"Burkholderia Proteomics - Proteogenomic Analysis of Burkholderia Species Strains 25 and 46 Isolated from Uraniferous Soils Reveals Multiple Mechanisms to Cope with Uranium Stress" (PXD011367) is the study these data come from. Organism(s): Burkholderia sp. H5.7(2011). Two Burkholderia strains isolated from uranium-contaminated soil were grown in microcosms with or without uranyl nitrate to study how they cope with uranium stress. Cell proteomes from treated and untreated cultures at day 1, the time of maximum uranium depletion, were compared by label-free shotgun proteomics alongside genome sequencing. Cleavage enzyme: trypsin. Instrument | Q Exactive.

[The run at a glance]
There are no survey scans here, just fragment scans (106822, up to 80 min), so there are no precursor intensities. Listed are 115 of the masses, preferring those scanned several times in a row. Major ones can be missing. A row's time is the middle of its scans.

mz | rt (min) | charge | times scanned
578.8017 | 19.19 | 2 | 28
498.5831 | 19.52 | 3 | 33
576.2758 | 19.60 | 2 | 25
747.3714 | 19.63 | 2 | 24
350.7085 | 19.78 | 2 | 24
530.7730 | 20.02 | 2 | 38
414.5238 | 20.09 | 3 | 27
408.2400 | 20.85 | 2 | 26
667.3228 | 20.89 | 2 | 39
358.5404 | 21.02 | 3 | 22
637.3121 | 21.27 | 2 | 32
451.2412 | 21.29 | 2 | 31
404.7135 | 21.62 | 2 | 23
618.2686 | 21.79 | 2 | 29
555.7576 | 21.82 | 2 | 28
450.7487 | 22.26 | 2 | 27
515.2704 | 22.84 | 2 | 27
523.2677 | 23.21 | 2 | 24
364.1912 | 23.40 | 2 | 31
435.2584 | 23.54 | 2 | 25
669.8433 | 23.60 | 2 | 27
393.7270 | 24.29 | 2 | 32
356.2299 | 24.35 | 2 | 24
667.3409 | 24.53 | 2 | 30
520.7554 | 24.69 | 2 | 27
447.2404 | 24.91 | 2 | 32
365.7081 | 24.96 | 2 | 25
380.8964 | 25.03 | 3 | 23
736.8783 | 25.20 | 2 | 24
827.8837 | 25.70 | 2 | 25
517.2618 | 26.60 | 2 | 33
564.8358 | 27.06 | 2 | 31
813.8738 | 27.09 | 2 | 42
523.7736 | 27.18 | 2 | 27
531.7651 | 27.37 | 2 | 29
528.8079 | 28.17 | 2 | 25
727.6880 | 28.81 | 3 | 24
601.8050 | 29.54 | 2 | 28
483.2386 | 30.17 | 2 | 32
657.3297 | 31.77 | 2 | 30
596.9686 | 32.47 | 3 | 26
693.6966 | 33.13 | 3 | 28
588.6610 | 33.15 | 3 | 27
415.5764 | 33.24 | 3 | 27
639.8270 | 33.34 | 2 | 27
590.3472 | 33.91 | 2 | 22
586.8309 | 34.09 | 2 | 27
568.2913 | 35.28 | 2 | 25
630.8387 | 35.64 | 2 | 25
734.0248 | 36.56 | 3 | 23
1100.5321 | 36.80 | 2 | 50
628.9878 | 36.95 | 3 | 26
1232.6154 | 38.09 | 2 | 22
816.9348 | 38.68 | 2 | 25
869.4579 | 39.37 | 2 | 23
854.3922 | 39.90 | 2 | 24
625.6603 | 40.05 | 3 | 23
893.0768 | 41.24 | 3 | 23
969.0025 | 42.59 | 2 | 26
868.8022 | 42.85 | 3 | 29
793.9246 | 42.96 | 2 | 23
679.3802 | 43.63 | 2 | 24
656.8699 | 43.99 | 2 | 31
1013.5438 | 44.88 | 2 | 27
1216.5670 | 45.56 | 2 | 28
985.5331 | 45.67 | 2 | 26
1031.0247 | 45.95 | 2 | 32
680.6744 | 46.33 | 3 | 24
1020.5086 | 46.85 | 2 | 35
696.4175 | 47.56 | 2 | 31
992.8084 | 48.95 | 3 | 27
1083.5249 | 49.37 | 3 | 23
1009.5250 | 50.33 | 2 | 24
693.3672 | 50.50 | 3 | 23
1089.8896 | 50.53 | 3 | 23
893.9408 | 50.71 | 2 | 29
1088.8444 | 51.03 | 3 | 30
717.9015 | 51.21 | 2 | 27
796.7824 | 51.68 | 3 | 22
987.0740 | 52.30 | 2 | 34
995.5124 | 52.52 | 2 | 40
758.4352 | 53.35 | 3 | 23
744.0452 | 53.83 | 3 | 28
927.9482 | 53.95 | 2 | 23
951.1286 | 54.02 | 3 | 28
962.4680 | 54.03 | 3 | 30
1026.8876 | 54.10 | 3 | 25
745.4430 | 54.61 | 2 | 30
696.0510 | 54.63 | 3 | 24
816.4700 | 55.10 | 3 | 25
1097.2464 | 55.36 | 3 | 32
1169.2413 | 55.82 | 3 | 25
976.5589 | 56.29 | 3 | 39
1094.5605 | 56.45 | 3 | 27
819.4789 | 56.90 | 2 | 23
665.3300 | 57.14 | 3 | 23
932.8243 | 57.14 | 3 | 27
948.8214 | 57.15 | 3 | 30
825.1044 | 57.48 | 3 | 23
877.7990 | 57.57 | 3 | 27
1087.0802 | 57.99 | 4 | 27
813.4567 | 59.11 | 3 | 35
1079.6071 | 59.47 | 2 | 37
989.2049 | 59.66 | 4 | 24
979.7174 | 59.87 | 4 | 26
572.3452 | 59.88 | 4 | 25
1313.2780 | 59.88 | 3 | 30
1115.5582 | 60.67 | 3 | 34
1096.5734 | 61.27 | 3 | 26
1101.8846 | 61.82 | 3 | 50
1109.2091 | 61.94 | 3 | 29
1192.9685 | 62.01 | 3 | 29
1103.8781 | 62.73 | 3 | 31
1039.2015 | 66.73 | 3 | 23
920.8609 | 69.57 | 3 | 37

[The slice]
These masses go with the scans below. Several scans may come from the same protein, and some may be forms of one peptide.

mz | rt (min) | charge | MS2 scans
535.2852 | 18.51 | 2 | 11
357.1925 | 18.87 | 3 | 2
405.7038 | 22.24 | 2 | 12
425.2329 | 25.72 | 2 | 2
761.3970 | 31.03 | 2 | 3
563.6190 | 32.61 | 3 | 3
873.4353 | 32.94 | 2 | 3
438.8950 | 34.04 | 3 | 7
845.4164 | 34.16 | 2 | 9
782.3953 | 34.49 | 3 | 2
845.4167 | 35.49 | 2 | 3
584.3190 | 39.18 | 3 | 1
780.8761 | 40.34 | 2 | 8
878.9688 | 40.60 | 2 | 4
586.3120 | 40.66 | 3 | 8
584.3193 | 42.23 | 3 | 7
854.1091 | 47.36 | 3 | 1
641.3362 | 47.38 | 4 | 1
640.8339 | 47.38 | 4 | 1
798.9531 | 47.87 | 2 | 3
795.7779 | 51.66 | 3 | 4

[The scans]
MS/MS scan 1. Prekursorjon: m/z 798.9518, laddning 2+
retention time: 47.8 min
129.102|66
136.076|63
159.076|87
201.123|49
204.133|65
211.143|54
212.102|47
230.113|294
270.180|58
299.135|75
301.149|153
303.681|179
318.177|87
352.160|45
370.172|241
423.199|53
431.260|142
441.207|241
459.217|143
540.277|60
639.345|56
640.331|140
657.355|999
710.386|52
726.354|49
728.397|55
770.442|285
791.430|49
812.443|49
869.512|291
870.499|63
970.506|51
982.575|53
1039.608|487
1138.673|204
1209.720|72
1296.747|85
Possible peptides:
- TGAASAVGLVLPELNGK (confident, 99%)
Protein: Glyceraldehyde-3-phosphate dehydrogenase (gapA, A0A0J5WG59, Burkholderia cepacia)
Assignments: 129.102: y1-H2O, 159.076: b2, 204.133: y2, 211.143: int LP, 212.102: b3-H2O, 230.113: b3, 270.180: int VGL, 301.149: b4, 318.177: y3, 370.172: b5-H2O, 431.260: y4, 441.207: b6-H2O, 459.217: b6, 540.277: b7-H2O, 639.345: y6-H2O, 640.331: y6-NH3, 657.355: y6, 710.386: b9-H2O, 728.397: b9, 770.442: y7, 869.512: y8, 982.575: y9, 1039.608: y10, 1138.673: y11, 1209.720: y12, 1296.747: y13

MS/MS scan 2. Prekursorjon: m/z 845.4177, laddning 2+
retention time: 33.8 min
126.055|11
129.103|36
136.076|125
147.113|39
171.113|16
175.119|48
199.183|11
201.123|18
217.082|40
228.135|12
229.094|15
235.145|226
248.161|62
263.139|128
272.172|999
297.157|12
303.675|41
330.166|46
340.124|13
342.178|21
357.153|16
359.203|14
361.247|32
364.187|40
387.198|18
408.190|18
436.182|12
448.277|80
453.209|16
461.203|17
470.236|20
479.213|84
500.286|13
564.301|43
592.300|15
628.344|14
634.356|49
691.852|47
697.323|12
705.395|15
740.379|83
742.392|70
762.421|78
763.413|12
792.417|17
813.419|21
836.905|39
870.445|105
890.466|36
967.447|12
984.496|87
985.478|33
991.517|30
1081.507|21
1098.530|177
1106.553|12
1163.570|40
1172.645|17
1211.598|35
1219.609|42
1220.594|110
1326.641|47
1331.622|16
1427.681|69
Possible peptides:
- IGGNQGGN[Deamidated]TQGAWSLTK (confident, 98%)
Protein: Type VI secretion system tube protein Hcp (hcp, A0A106IEA9, Burkholderia ubonensis)
Assignments: 129.103: y1-H2O, 147.113: y1, 171.113: b2, 228.135: b3, 248.161: y2, 342.178: b4, 361.247: y3, 448.277: y4, 453.209: b5-NH3, 470.236: b5, 634.356: y5, 705.395: y6, 762.421: y7, 836.905: precursor-NH3++, 890.466: y8, 991.517: y9, 1106.553: y10, 1163.570: y11, 1220.594: y12, 1331.622: y13-NH3

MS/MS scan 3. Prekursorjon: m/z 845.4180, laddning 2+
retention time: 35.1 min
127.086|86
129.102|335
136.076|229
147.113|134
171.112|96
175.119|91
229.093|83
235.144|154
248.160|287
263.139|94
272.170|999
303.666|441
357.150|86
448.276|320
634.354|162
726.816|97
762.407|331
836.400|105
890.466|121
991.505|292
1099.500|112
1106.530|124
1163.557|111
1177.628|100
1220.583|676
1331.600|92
The same precursor as scan 2. Recurring here: scan 2's y4, y5, y7, y8, y9, y10, y11 and y12.
Possible peptides:
- IGGNQGGN[Deamidated]TQGAWSLTK (confident, 98%)
Protein: Type VI secretion system tube protein Hcp (hcp, A0A106IEA9, Burkholderia ubonensis)
Assignments: 129.102: y1-H2O, 147.113: y1, 171.112: b2, 229.093: int GGN, 248.160: y2, 357.150: int GGNQ, 448.276: y4, 634.354: y5, 762.407: y7, 836.400: precursor-H2O++, 890.466: y8, 991.505: y9, 1106.530: y10, 1163.557: y11, 1220.583: y12, 1331.600: y13-NH3

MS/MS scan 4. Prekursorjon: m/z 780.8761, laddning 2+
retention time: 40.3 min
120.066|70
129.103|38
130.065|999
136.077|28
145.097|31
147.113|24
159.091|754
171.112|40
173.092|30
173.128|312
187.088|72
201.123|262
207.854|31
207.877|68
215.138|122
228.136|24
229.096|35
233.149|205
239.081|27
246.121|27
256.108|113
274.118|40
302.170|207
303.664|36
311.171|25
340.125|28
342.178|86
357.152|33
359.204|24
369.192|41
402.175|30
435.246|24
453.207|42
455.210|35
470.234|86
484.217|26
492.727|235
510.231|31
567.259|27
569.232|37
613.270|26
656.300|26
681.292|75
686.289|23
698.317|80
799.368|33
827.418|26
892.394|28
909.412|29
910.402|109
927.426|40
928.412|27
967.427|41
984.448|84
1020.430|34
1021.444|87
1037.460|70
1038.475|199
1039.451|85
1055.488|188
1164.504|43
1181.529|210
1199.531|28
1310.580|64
Compared with scan 2, the neutral mass is about 129.08 Da lighter. Shared peaks include scan 2's b2, b3, b4 and b5.
Possible peptides:
- IGGNQGGNTQGAWSLT (confident, 99%)
Protein: Type VI secretion system tube protein Hcp (hcp, A0A106IEA9, Burkholderia ubonensis)
Assignments: 120.066: y1, 159.091: immonium W, 171.112: b2, 173.128: int SL-CO, 201.123: int SL, 215.138: y2-H2O, 228.136: b3, 233.149: y2, 246.121: int WS-CO, 256.108: int WS-H2O, 274.118: int WS, 302.170: y3-H2O, 342.178: b4, 357.152: int GGNQ, 402.175: int GAWS, 453.207: b5-NH3, 470.234: b5, 510.231: b6-NH3, 681.292: b8-NH3, 698.317: b8, 799.368: b9, 909.412: b10-H2O, 910.402: b10-NH3, 927.426: b10, 967.427: b11-NH3, 984.448: b11, 1055.488: b12, 1310.580: b14-H2O

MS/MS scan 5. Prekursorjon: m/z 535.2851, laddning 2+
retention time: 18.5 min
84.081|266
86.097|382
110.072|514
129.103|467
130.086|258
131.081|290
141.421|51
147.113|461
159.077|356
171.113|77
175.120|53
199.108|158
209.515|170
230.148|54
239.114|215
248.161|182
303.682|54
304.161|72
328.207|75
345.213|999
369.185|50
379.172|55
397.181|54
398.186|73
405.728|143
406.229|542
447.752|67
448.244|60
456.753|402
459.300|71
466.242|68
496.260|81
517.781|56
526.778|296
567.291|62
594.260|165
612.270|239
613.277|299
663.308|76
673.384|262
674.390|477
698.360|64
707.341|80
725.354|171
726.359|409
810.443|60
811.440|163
Possible peptides:
- SATHSQIPTK (confident, 99%)
Protein: Glyceraldehyde-3-phosphate dehydrogenase (gapA, A0A0J5WG59, Burkholderia cepacia)
Assignments: 84.081: immonium K-NH3, 86.097: immonium L/I, 110.072: immonium H, 129.103: y1-H2O, 130.086: y1-NH3, 131.081: a2, 147.113: y1, 159.077: b2, 171.113: int PT-CO, 199.108: int PT, 230.148: y2-H2O, 239.114: int TH, 248.161: y2, 345.213: y3, 369.185: a4, 379.172: b4-H2O, 397.181: b4, 405.728: y7++, 466.242: int HSQI, 526.778: precursor-NH3++, 594.260: b6-H2O, 612.270: b6, 673.384: y6, 707.341: b7-H2O, 725.354: b7, 810.443: y7

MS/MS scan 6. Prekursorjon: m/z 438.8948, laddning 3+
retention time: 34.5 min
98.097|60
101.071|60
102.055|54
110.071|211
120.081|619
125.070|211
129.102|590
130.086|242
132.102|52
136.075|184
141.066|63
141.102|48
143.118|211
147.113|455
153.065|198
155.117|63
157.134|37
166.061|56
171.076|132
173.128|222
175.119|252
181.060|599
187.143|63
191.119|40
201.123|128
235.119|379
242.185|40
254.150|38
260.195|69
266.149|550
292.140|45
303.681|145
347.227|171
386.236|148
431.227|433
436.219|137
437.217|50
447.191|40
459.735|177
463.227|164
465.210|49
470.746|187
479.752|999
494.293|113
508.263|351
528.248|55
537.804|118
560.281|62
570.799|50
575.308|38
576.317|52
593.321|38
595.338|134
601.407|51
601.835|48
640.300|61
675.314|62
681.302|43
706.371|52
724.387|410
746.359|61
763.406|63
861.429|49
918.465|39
Possible peptides:
- EGLPH[Carbamidomethyl]ETFSLK (tentative, 55%)
- [Carbamidomethyl]-EGLPHETFSLK (doubtful, 25%)
- E[Carbamidomethyl]GLPHETFSLK (doubtful, 5%)
These differ only in where the modification sits.
Protein: Type VI secretion system tube protein Hcp (hcp, A0A106IEA9, Burkholderia ubonensis)
Assignments for the first candidate: 102.055: a1, 110.071: immonium H, 120.081: immonium F, 129.102: y1-H2O, 130.086: y1-NH3, 147.113: y1, 242.185: y2-H2O, 260.195: y2, 347.227: y3, 459.735: y7++, 494.293: y4, 508.263: y8++, 528.248: b9++, 593.321: y10++, 595.338: y5, 706.371: y6-H2O, 724.387: y6, 918.465: y7

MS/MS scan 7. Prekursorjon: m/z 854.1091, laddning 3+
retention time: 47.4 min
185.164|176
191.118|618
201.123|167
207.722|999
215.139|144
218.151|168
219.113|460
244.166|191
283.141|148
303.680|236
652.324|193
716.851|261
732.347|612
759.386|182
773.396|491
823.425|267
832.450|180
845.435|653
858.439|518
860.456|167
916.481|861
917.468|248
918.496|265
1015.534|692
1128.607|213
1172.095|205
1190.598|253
Possible peptides:
- AFYENGKKHDIEIVAINDLGDAK (tentative, 45%)
- AFYENGKKHDLEIVAINDLGDAK (tentative, 45%)
The sequence fits with Ile and with Leu.
Protein: Glyceraldehyde-3-phosphate dehydrogenase (gapA, A0A0J5WG59, Burkholderia cepacia)
Assignments for the first candidate: 191.118: a2, 201.123: y2-NH3, 218.151: y2, 219.113: b2, 652.324: b11++, 716.851: b12++, 732.347: y7, 773.396: b13++, 845.435: y8, 858.439: b15++, 916.481: y9, 1015.534: y10, 1128.607: y11, 1172.095: b21++

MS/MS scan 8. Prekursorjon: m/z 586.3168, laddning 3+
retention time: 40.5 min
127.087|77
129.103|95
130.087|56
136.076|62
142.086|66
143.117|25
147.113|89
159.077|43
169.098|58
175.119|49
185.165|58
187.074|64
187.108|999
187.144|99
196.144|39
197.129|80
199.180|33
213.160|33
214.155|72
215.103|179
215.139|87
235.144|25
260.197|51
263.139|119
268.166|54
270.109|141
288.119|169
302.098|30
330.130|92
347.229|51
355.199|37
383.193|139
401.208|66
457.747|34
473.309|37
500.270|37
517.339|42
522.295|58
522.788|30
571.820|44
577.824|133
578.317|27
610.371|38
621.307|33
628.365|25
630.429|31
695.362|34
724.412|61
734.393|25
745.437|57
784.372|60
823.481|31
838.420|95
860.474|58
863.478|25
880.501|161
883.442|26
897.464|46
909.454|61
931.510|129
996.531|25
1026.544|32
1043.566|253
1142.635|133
Possible peptides:
- DVDATIVYGVNHNVLK (confident, 99%)
Protein: Glyceraldehyde-3-phosphate dehydrogenase (gapA, A0A0J5WG59, Burkholderia cepacia)
Assignments: 129.103: y1-H2O, 130.087: y1-NH3, 136.076: immonium Y, 147.113: y1, 185.165: int IV-CO, 187.108: a2, 187.144: int TI-CO, 197.129: int TI-H2O, 213.160: int IV, 215.103: b2, 215.139: int TI, 235.144: int VY-CO, 260.197: y2, 263.139: int VY, 270.109: int DAT-H2O, 288.119: int DAT, 330.130: b3, 473.309: y4, 571.820: y10++, 610.371: y5, 628.365: y11++, 724.412: y6, 823.481: y7, 863.478: y8-NH3, 880.501: y8, 1026.544: y9-NH3, 1043.566: y9, 1142.635: y10
Probably mixed in: QIADDLGISIK, charge 2, m/z 586.83; its peaks: 347.229: y3, 517.339: y5, 860.474: y8, 931.510: y9

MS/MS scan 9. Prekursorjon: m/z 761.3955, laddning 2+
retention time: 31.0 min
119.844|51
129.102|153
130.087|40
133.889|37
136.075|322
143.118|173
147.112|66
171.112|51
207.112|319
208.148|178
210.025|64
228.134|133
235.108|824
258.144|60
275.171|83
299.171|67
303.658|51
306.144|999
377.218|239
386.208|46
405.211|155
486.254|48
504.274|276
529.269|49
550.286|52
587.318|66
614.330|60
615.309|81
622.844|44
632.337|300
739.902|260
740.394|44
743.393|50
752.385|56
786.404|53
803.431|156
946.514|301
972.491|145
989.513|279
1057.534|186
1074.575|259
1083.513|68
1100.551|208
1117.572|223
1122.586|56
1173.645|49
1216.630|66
Possible peptides:
- YAAVQWK[Carbamyl]QTQQK (fairly confident, 90%)
Protein: Type VI secretion system tube protein Hcp (hcp, A0A106IEA9, Burkholderia ubonensis)
Assignments: 129.102: y1-H2O, 130.087: y1-NH3, 136.075: immonium Y, 143.118: int AV-CO, 147.112: y1, 171.112: int AV, 207.112: a2, 228.134: int VQ, 235.108: b2, 258.144: y2-NH3, 275.171: y2, 299.171: int AVQ, 306.144: b3, 377.218: a4, 405.211: b4, 486.254: y7-H2O++, 504.274: y4, 529.269: int K[Carbamyl]QTQ, 550.286: y8-H2O++, 614.330: y5-H2O, 615.309: y5-NH3, 632.337: y5, 752.385: precursor-H2O++, 786.404: y6-NH3, 803.431: y6, 972.491: y7-NH3, 989.513: y7, 1100.551: y8-NH3, 1117.572: y8, 1216.630: y9

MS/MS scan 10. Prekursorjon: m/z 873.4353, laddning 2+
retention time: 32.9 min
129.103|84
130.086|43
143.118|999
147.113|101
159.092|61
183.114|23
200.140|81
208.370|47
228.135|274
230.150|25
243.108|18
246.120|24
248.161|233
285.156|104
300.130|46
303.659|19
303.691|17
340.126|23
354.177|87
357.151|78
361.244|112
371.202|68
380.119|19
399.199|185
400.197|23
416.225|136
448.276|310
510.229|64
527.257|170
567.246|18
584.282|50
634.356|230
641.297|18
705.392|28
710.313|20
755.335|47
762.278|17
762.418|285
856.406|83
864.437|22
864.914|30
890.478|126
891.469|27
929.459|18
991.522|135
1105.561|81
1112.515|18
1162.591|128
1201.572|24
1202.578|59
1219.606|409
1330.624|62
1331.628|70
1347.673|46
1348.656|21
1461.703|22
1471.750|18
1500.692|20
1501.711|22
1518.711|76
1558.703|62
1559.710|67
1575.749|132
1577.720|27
Compared with scan 3, the neutral mass is about 56.03 Da heavier. Recurring here: scan 3's y1, y2, y4, y5, y7, y8 and y9. Shifted by that mass: that scan's y11 to 1219.606 (y12 here).
Possible peptides:
- [Carbamidomethyl]-IGGNQGGNTQGAWSLTK (leaning, 65%)
Protein: Type VI secretion system tube protein Hcp (hcp, A0A106IEA9, Burkholderia ubonensis), if the peptide is right
Assignments: 129.103: y1-H2O, 130.086: y1-NH3, 143.118: a1, 147.113: y1, 159.092: immonium W, 200.140: a2, 228.135: b2, 230.150: y2-H2O, 243.108: int NQ, 248.161: y2, 285.156: b3, 300.130: int GNQ, 357.151: int GGNQ, 361.244: y3, 371.202: a4, 399.199: b4, 448.276: y4, 510.229: b5-NH3, 527.257: b5, 567.246: b6-NH3, 584.282: b6, 634.356: y5, 641.297: b7, 705.392: y6, 755.335: b8, 762.418: y7, 864.437: precursor-H2O++, 864.914: precursor-NH3++, 890.478: y8, 991.522: y9, 1105.561: y10, 1112.515: b12, 1162.591: y11, 1202.578: y12-NH3, 1219.606: y12, 1330.624: y13-NH3, 1331.628: y13-NH3 isotope, 1347.673: y13, 1461.703: y14, 1501.711: y15-NH3, 1518.711: y15, 1558.703: y16-NH3, 1559.710: y16-NH3 isotope, 1575.749: y16

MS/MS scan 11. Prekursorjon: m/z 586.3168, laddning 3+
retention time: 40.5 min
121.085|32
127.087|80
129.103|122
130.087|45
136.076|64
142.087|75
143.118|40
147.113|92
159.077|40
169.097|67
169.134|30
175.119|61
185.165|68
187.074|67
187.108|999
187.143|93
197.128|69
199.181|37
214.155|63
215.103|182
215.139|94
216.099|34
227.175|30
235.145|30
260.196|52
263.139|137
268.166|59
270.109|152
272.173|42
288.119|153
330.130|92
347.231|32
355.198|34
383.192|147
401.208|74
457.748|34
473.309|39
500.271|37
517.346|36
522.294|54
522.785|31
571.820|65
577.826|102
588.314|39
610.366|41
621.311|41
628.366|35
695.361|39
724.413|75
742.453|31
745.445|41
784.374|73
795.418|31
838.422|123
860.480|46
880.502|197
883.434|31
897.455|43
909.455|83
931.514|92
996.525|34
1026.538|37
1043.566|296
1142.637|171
Same precursor as scan 8 and at about the same time. The peaks in common include scan 8's y4, y5, y6, y8, y9, y10, y10++ and y11++.
Possible peptides:
- DVDATIVYGVNHNVLK (confident, 99%)
Protein: Glyceraldehyde-3-phosphate dehydrogenase (gapA, A0A0J5WG59, Burkholderia cepacia)
Assignments: 129.103: y1-H2O, 130.087: y1-NH3, 136.076: immonium Y, 147.113: y1, 187.108: a2, 187.143: int TI-CO, 197.128: int TI-H2O, 215.103: b2, 215.139: int TI, 235.145: int VY-CO, 260.196: y2, 263.139: int VY, 270.109: int DAT-H2O, 288.119: int DAT, 330.130: b3, 473.309: y4, 571.820: y10++, 610.366: y5, 628.366: y11++, 724.413: y6, 880.502: y8, 1026.538: y9-NH3, 1043.566: y9, 1142.637: y10
Probably mixed in: QIADDLGISIK, charge 2, m/z 586.83; its peaks: 347.231: y3, 745.445: y7, 860.480: y8, 931.514: y9

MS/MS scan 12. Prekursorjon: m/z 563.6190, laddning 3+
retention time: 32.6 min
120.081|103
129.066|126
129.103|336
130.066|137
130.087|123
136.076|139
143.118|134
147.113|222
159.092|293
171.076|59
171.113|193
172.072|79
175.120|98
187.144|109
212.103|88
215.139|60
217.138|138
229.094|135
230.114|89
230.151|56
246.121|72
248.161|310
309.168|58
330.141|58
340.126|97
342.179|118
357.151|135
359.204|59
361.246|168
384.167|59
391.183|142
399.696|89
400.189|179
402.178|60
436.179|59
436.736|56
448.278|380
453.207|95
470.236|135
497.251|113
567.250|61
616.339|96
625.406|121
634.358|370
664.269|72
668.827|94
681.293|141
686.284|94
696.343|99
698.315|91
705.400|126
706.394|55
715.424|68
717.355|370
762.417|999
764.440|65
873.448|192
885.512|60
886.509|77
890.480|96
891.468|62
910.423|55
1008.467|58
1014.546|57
Against scan 2, the neutral mass is about 0.99 Da lighter. The peaks in common include scan 2's y1, y2, y3, y4, y5, y6, y7 and y8.
Possible peptides:
- IGGNQGGNTQGAWSLTK (confident, 99%)
Protein: Type VI secretion system tube protein Hcp (hcp, A0A106IEA9, Burkholderia ubonensis)
Assignments: 129.066: int GA, 129.103: y1-H2O, 130.087: y1-NH3, 143.118: a2, 147.113: y1, 159.092: immonium W, 171.113: b2, 172.072: int GN, 187.144: int LT-CO, 212.103: int TQ-H2O, 215.139: int LT, 229.094: int GGN, 230.114: int TQ, 230.151: y2-H2O, 248.161: y2, 309.168: y5-NH3++, 330.141: int GGNT, 342.179: b4, 357.151: int GGNQ, 361.246: y3, 402.178: int GAWS, 436.736: y8-H2O++, 448.278: y4, 453.207: b5-NH3, 470.236: b5, 567.250: b7-NH3, 634.358: y5, 681.293: b8-NH3, 705.400: y6, 762.417: y7, 873.448: y8-NH3, 890.480: y8

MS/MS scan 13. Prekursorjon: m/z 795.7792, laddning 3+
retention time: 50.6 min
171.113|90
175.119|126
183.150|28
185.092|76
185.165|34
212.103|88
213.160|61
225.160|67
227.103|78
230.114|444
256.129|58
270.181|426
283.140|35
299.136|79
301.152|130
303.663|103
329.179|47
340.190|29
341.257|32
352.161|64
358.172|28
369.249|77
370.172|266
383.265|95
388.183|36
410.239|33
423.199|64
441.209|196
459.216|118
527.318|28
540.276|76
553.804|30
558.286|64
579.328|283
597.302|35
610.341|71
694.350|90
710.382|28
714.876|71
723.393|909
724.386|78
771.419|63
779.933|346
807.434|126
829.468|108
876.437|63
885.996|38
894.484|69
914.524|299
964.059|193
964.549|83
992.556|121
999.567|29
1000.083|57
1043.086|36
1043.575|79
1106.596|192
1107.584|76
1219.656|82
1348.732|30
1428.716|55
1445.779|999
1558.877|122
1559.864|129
Relative to scan 1, the neutral mass is about 788.43 Da heavier. Recurring here: scan 1's b3, b4 and b6. Moved by the same mass: scan 1's y2 to 992.556 (y9 here), y3 to 1106.596 (y10 here), y6 to 1445.779 (y13 here), y7 to 1558.877 (y14 here).
Possible peptides:
- TGAASAVGLVLPELNGKLDGYAIR (confident, 99%)
Protein: Glyceraldehyde-3-phosphate dehydrogenase (gapA, A0A0J5WG59, Burkholderia cepacia)
Assignments: 171.113: int AV, 175.119: y1, 185.165: int LV-CO, 212.103: b3-H2O, 213.160: int LV, 227.103: int PE, 230.114: b3, 270.181: int VGL, 283.140: b4-H2O, 301.152: b4, 340.190: int LPE, 369.249: int VGLV, 370.172: b5-H2O, 383.265: int GLVL, 388.183: b5, 441.209: b6-H2O, 459.216: b6, 540.276: b7-H2O, 553.804: y10++, 558.286: b7, 579.328: y5, 597.302: b8-H2O, 610.341: y11++, 694.350: y6, 710.382: b9-H2O, 714.876: y13-NH3++, 723.393: y13++, 771.419: y14-NH3++, 779.933: y14++, 807.434: y7, 829.468: y15++, 885.996: y16++, 914.524: y17++, 964.059: y18++, 992.556: y9, 999.567: y19++, 1043.086: y20++, 1106.596: y10, 1219.656: y11, 1348.732: y12, 1445.779: y13, 1558.877: y14

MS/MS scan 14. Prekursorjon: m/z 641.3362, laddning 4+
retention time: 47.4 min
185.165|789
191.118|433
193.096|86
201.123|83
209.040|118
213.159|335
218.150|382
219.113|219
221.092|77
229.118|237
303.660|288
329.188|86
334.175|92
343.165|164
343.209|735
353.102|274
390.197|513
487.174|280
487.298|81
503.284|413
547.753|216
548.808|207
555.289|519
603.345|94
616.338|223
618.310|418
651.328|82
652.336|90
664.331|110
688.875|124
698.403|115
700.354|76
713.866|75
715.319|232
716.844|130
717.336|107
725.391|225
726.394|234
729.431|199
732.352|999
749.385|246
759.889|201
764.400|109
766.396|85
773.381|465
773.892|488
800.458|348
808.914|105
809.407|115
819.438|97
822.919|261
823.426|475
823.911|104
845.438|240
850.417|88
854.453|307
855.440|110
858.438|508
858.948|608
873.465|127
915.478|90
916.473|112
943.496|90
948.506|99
Possible peptides:
- AFYENGKKHDLEIVAINDLGDAK picked at isotope +2 (leaning, 65%)
- AFYENGKKHDIEIVAINDLGDAK picked at isotope +2 (doubtful, 30%)
The sequence fits with Ile and with Leu.
Protein: Glyceraldehyde-3-phosphate dehydrogenase (gapA, A0A0J5WG59, Burkholderia cepacia)
Assignments for the first candidate: 191.118: a2, 201.123: y2-NH3, 218.150: y2, 219.113: b2, 390.197: y4, 503.284: y5, 618.310: y6, 652.336: b11++, 715.319: y7-NH3, 716.844: b12++, 732.352: y7, 773.381: b13++, 822.919: b14++, 823.426: b14++ isotope, 845.438: y8, 858.438: b15++, 916.473: y9

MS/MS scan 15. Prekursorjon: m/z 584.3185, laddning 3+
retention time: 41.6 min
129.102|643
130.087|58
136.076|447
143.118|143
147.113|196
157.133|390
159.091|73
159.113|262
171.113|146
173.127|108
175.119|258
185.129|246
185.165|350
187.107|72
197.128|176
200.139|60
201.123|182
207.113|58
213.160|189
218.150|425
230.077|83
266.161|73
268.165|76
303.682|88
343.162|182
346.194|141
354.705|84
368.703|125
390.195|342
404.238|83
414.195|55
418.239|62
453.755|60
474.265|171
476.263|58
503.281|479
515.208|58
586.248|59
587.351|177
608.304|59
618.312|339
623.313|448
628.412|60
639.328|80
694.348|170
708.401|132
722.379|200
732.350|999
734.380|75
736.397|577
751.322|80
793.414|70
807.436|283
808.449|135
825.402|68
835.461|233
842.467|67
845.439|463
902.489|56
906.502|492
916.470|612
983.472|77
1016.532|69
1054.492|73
Possible peptides:
- KHDIEIVAINDLGDAK (tentative, 50%)
- KHDLEIVAINDLGDAK (tentative, 50%)
The sequence fits with Ile and with Leu.
Protein: Glyceraldehyde-3-phosphate dehydrogenase (gapA, A0A0J5WG59, Burkholderia cepacia)
Assignments for the first candidate: 129.102: y1-H2O, 130.087: y1-NH3, 143.118: int VA-CO, 147.113: y1, 157.133: int AI-CO, 171.113: int VA, 185.129: int AI, 185.165: int IV-CO, 200.139: y2-H2O, 201.123: y2-NH3, 213.160: int IV, 218.150: y2, 230.077: int ND, 266.161: b2, 343.162: int IND, 368.703: b6++, 390.195: y4, 414.195: int AIND, 418.239: b7++, 453.755: b8++, 476.263: b4-H2O, 503.281: y5, 618.312: y6, 623.313: b5, 708.401: a6, 732.350: y7, 734.380: y14-H2O++, 736.397: b6, 835.461: b7, 845.439: y8, 906.502: b8, 916.470: y9

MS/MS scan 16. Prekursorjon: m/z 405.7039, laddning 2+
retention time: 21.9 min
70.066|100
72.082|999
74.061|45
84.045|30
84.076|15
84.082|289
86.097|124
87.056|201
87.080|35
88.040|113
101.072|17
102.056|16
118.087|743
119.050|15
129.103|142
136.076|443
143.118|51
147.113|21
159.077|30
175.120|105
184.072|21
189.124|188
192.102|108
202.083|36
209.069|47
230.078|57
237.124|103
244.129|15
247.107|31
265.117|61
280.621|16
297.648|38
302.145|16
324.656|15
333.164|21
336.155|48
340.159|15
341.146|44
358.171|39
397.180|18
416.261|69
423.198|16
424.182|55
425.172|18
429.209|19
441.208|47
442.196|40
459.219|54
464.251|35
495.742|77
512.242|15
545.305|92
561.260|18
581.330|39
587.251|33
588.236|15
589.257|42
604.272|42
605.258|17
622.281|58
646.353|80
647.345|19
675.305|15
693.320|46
Possible peptides:
- NDKTYAV (confident, 98%)
Protein: Type VI secretion system tube protein Hcp (hcp, A0A106IEA9, Burkholderia ubonensis)
Assignments: 72.082: immonium V, 74.061: immonium T, 84.082: immonium K-NH3, 87.056: a1, 88.040: immonium D, 118.087: y1, 136.076: immonium Y, 189.124: y2, 202.083: a2, 230.078: b2, 237.124: int TY-CO, 244.129: int DK, 247.107: int TY-H2O, 265.117: int TY, 336.155: int TYA, 340.159: b3-H2O, 341.146: b3-NH3, 358.171: b3, 441.208: b4-H2O, 442.196: b4-NH3, 459.219: b4, 464.251: int KTYA, 581.330: y5, 604.272: b5-H2O, 605.258: b5-NH3, 622.281: b5, 675.305: b6-H2O, 693.320: b6

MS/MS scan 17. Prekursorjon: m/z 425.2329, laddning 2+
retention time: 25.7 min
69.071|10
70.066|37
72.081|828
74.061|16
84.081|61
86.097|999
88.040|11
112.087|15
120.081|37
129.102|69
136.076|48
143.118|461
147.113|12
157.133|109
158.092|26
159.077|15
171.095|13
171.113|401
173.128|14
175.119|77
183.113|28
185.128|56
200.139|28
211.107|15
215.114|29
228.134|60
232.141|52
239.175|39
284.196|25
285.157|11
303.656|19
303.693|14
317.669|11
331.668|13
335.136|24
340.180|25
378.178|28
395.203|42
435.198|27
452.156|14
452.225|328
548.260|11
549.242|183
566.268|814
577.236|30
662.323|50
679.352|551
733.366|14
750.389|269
Possible peptides:
- VAINGYGR (confident, 99%)
Protein: Glyceraldehyde-3-phosphate dehydrogenase (gapA, A0A0J5WG59, Burkholderia cepacia)
Assignments: 72.081: immonium V, 86.097: immonium L/I, 112.087: immonium R-NH3, 136.076: immonium Y, 143.118: a2, 157.133: int AI-CO, 158.092: y1-NH3, 171.113: b2, 175.119: y1, 185.128: int AI, 200.139: int IN-CO, 215.114: y2-NH3, 228.134: int IN, 232.141: y2, 284.196: b3, 285.157: int ING, 331.668: y6-NH3++, 335.136: int NGY, 340.180: y6++, 378.178: y3-NH3, 395.203: y3, 435.198: y4-NH3, 452.225: y4, 549.242: y5-NH3, 566.268: y5, 662.323: y6-NH3, 679.352: y6, 733.366: y7-NH3, 750.389: y7

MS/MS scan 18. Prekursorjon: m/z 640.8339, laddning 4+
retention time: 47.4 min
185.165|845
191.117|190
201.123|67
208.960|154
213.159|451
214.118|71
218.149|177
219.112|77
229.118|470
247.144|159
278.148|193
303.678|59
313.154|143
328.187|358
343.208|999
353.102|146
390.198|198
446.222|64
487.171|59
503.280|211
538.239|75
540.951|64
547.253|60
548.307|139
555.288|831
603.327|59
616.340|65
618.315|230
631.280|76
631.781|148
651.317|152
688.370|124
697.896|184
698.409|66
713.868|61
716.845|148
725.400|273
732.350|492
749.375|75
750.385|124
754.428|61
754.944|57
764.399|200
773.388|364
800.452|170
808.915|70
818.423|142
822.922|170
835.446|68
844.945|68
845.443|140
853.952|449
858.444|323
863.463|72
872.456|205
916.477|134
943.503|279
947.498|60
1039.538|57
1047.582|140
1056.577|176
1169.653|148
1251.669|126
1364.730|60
Possible peptides:
- AFYENGKKHDIEIVAINDLGDAK (tentative, 45%)
- AFYENGKKHDLEIVAINDLGDAK (tentative, 45%)
The sequence fits with Ile and with Leu.
Protein: Glyceraldehyde-3-phosphate dehydrogenase (gapA, A0A0J5WG59, Burkholderia cepacia)
Assignments for the first candidate: 191.117: a2, 201.123: y2-NH3, 218.149: y2, 219.112: b2, 390.198: y4, 503.280: y5, 618.315: y6, 716.845: b12++, 732.350: y7, 773.388: b13++, 822.922: b14++, 845.443: y8, 858.444: b15++, 916.477: y9

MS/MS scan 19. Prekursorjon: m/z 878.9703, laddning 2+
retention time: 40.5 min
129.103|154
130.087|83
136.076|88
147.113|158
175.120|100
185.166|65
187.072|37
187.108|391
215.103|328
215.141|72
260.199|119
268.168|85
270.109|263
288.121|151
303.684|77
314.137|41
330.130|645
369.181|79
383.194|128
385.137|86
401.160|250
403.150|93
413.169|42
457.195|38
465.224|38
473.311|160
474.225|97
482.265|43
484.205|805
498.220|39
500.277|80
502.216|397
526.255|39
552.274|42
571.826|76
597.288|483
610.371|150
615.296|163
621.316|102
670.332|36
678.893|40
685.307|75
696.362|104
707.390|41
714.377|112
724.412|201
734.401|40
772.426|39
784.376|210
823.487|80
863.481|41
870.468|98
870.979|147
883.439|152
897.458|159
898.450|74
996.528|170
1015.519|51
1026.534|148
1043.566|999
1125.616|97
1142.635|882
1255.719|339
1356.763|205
The same neutral mass as scan 8, in a different charge state and at about the same time. Recurring here: scan 8's y2, y4, y5, y6, y7, y9, y10 and y10++.
Possible peptides:
- DVDATIVYGVNHNVLK (confident, 99%)
Protein: Glyceraldehyde-3-phosphate dehydrogenase (gapA, A0A0J5WG59, Burkholderia cepacia)
Assignments: 129.103: y1-H2O, 130.087: y1-NH3, 136.076: immonium Y, 147.113: y1, 187.072: int DA, 187.108: a2, 215.103: b2, 215.141: int TI, 260.199: y2, 270.109: int DAT-H2O, 288.121: int DAT, 330.130: b3, 401.160: b4, 465.224: int VNHN, 473.311: y4, 484.205: b5-H2O, 502.216: b5, 571.826: y10++, 597.288: b6-H2O, 610.371: y5, 615.296: b6, 678.893: y12++, 696.362: b7-H2O, 707.390: y6-NH3, 714.377: b7, 724.412: y6, 823.487: y7, 863.481: y8-NH3, 870.468: precursor-NH3++, 1015.519: b10-H2O, 1026.534: y9-NH3, 1043.566: y9, 1125.616: y10-NH3, 1142.635: y10, 1255.719: y11, 1356.763: y12

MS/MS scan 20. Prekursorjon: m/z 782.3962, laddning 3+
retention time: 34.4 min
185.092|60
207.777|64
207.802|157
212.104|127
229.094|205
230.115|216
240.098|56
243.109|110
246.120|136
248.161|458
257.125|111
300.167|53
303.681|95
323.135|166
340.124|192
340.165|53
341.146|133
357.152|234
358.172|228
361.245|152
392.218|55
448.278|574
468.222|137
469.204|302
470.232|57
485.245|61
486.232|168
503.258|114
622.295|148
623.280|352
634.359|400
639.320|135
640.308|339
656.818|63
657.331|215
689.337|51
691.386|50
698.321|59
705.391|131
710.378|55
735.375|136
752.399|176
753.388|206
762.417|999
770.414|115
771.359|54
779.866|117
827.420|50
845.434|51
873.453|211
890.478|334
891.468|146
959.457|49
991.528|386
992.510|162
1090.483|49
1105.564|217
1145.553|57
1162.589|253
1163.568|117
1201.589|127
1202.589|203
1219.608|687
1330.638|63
Possible peptides: not identified

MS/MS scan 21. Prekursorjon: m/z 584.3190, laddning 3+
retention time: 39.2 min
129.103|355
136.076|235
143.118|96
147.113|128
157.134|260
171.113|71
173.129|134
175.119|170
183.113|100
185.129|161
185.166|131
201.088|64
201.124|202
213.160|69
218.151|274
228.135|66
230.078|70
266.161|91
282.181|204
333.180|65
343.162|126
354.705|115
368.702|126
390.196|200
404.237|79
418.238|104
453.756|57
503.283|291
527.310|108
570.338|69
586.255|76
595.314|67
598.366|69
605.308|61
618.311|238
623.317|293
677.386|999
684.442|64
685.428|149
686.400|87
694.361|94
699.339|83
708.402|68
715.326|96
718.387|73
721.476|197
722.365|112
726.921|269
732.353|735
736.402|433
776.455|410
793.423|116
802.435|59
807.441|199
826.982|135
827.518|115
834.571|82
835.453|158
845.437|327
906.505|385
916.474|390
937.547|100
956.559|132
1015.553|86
Possible peptides:
- KHDIEIVAINDLGDAK (tentative, 50%)
- KHDLEIVAINDLGDAK (tentative, 50%)
The sequence fits with Ile and with Leu.
Protein: Glyceraldehyde-3-phosphate dehydrogenase (gapA, A0A0J5WG59, Burkholderia cepacia)
Assignments for the first candidate: 129.103: y1-H2O, 143.118: int VA-CO, 147.113: y1, 157.134: int AI-CO, 171.113: int VA, 185.129: int AI, 185.166: int IV-CO, 201.124: y2-NH3, 213.160: int IV, 218.151: y2, 228.135: int IN, 230.078: int ND, 266.161: b2, 333.180: y3, 343.162: int IND, 368.702: b6++, 390.196: y4, 418.238: b7++, 453.756: b8++, 503.283: y5, 605.308: b5-H2O, 618.311: y6, 623.317: b5, 708.402: a6, 715.326: y7-NH3, 718.387: b6-H2O, 732.353: y7, 736.402: b6, 845.437: y8, 906.505: b8, 916.474: y9, 1015.553: y10

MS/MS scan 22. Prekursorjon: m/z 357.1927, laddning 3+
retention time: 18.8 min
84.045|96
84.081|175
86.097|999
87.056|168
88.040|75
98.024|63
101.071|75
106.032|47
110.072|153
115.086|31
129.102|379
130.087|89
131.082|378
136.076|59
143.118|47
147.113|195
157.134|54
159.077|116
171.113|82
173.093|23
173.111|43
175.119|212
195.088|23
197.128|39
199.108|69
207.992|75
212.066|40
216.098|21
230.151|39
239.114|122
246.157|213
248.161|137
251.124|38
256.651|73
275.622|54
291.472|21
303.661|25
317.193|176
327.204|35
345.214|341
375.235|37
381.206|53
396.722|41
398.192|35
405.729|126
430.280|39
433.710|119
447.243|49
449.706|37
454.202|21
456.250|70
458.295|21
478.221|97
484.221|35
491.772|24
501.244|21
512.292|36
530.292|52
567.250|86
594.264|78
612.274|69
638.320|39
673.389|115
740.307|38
The same neutral mass as scan 5, at another charge and at about the same time. Recurring here: that scan's b2, b6, y1, y2, y3, y6 and y7++.
Possible peptides:
- SATHSQIPTK (confident, 99%)
Protein: Glyceraldehyde-3-phosphate dehydrogenase (gapA, A0A0J5WG59, Burkholderia cepacia)
Assignments: 84.045: immonium Q-NH3, 84.081: immonium K-NH3, 86.097: immonium L/I, 101.071: immonium Q, 110.072: immonium H, 129.102: y1-H2O, 130.087: y1-NH3, 131.082: a2, 147.113: y1, 159.077: b2, 171.113: int PT-CO, 173.093: int AT, 173.111: y3++, 199.108: int PT, 216.098: int SQ, 230.151: y2-H2O, 239.114: int TH, 248.161: y2, 327.204: y3-H2O, 345.214: y3, 396.722: y7-H2O++, 405.729: y7++, 447.243: y8-H2O++, 454.202: int THSQ, 456.250: y8++, 458.295: y4, 491.772: y9++, 594.264: b6-H2O, 612.274: b6, 673.389: y6

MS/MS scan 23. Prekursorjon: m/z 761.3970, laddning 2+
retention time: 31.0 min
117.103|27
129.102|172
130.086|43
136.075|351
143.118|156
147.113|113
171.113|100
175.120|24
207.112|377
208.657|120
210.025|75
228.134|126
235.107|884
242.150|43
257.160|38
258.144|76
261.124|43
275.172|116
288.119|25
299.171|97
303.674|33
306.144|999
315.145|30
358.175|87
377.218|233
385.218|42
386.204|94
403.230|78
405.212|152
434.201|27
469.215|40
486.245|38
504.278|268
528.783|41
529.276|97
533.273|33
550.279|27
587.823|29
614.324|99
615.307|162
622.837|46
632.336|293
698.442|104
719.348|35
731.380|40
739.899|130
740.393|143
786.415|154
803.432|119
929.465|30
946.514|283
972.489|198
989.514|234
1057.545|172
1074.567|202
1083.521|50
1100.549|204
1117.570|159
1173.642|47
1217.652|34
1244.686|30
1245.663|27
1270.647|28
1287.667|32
The same precursor as scan 9 and at about the same time. Recurring here: scan 9's b4, y1, y2, y4, y5, y6, y7 and y8.
Possible peptides:
- YAAVQWK[Carbamyl]QTQQK (fairly confident, 90%)
Protein: Type VI secretion system tube protein Hcp (hcp, A0A106IEA9, Burkholderia ubonensis)
Assignments: 129.102: y1-H2O, 130.086: y1-NH3, 136.075: immonium Y, 143.118: int AV-CO, 147.113: y1, 171.113: int AV, 207.112: a2, 228.134: int VQ, 235.107: b2, 242.150: int AAV, 257.160: y2-H2O, 258.144: y2-NH3, 275.172: y2, 299.171: int AVQ, 306.144: b3, 315.145: int QW, 377.218: a4, 385.218: y3-H2O, 386.204: y3-NH3, 403.230: y3, 405.212: b4, 486.245: int QWK[Carbamyl], 504.278: y4, 533.273: b5, 550.279: y8-H2O++, 614.324: y5-H2O, 615.307: y5-NH3, 632.336: y5, 719.348: b6, 786.415: y6-NH3, 803.432: y6, 972.489: y7-NH3, 989.514: y7, 1100.549: y8-NH3, 1117.570: y8, 1270.647: y10-NH3, 1287.667: y10

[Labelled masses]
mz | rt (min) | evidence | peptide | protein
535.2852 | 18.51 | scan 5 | SATHSQIPTK | gapA
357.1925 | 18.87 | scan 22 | SATHSQIPTK | gapA
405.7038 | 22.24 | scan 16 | NDKTYAV | hcp
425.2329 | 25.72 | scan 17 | VAINGYGR | gapA
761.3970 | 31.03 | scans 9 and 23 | YAAVQWK[Carbamyl]QTQQK | hcp
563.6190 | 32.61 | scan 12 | IGGNQGGNTQGAWSLTK | hcp
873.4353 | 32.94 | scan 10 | [Carbamidomethyl]-IGGNQGGNTQGAWSLTK (uncertain) | hcp, if the peptide is right
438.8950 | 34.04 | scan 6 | EGLPH[Carbamidomethyl]ETFSLK (site uncertain) | hcp
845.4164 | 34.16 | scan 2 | IGGNQGGN[Deamidated]TQGAWSLTK | hcp
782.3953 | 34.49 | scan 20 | no label | -
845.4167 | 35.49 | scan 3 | IGGNQGGN[Deamidated]TQGAWSLTK | hcp
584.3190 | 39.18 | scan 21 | KHDIEIVAINDLGDAK (I or L uncertain) | gapA
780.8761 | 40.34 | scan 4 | IGGNQGGNTQGAWSLT | hcp
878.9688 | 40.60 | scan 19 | DVDATIVYGVNHNVLK | gapA
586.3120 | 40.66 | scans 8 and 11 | DVDATIVYGVNHNVLK | gapA
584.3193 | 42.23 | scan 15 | KHDIEIVAINDLGDAK (I or L uncertain) | gapA
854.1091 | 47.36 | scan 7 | AFYENGKKHDIEIVAINDLGDAK (I or L uncertain) | gapA
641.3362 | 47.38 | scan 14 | AFYENGKKHDLEIVAINDLGDAK picked at isotope +2 (I or L uncertain) | gapA
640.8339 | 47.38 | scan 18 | AFYENGKKHDIEIVAINDLGDAK (I or L uncertain) | gapA
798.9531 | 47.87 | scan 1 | TGAASAVGLVLPELNGK | gapA
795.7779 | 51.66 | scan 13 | TGAASAVGLVLPELNGKLDGYAIR | gapA

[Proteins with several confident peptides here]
- Scans 1, 5, 7, 8, 11, 13, 14, 15, 17, 18, 19, 21 and 22: 8 peptides of Glyceraldehyde-3-phosphate dehydrogenase (gapA, A0A0J5WG59, Burkholderia cepacia). These scans cover residues 5-12, 20-42, 129-144 and 203-236 of its 336 residues.
- Scans 2, 3, 4, 6, 9, 12, 16 and 23: 5 peptides of Type VI secretion system tube protein Hcp (hcp, A0A106IEA9, Burkholderia ubonensis). These scans cover residues 121-167 of its 167 residues. Scan 10 may belong here too.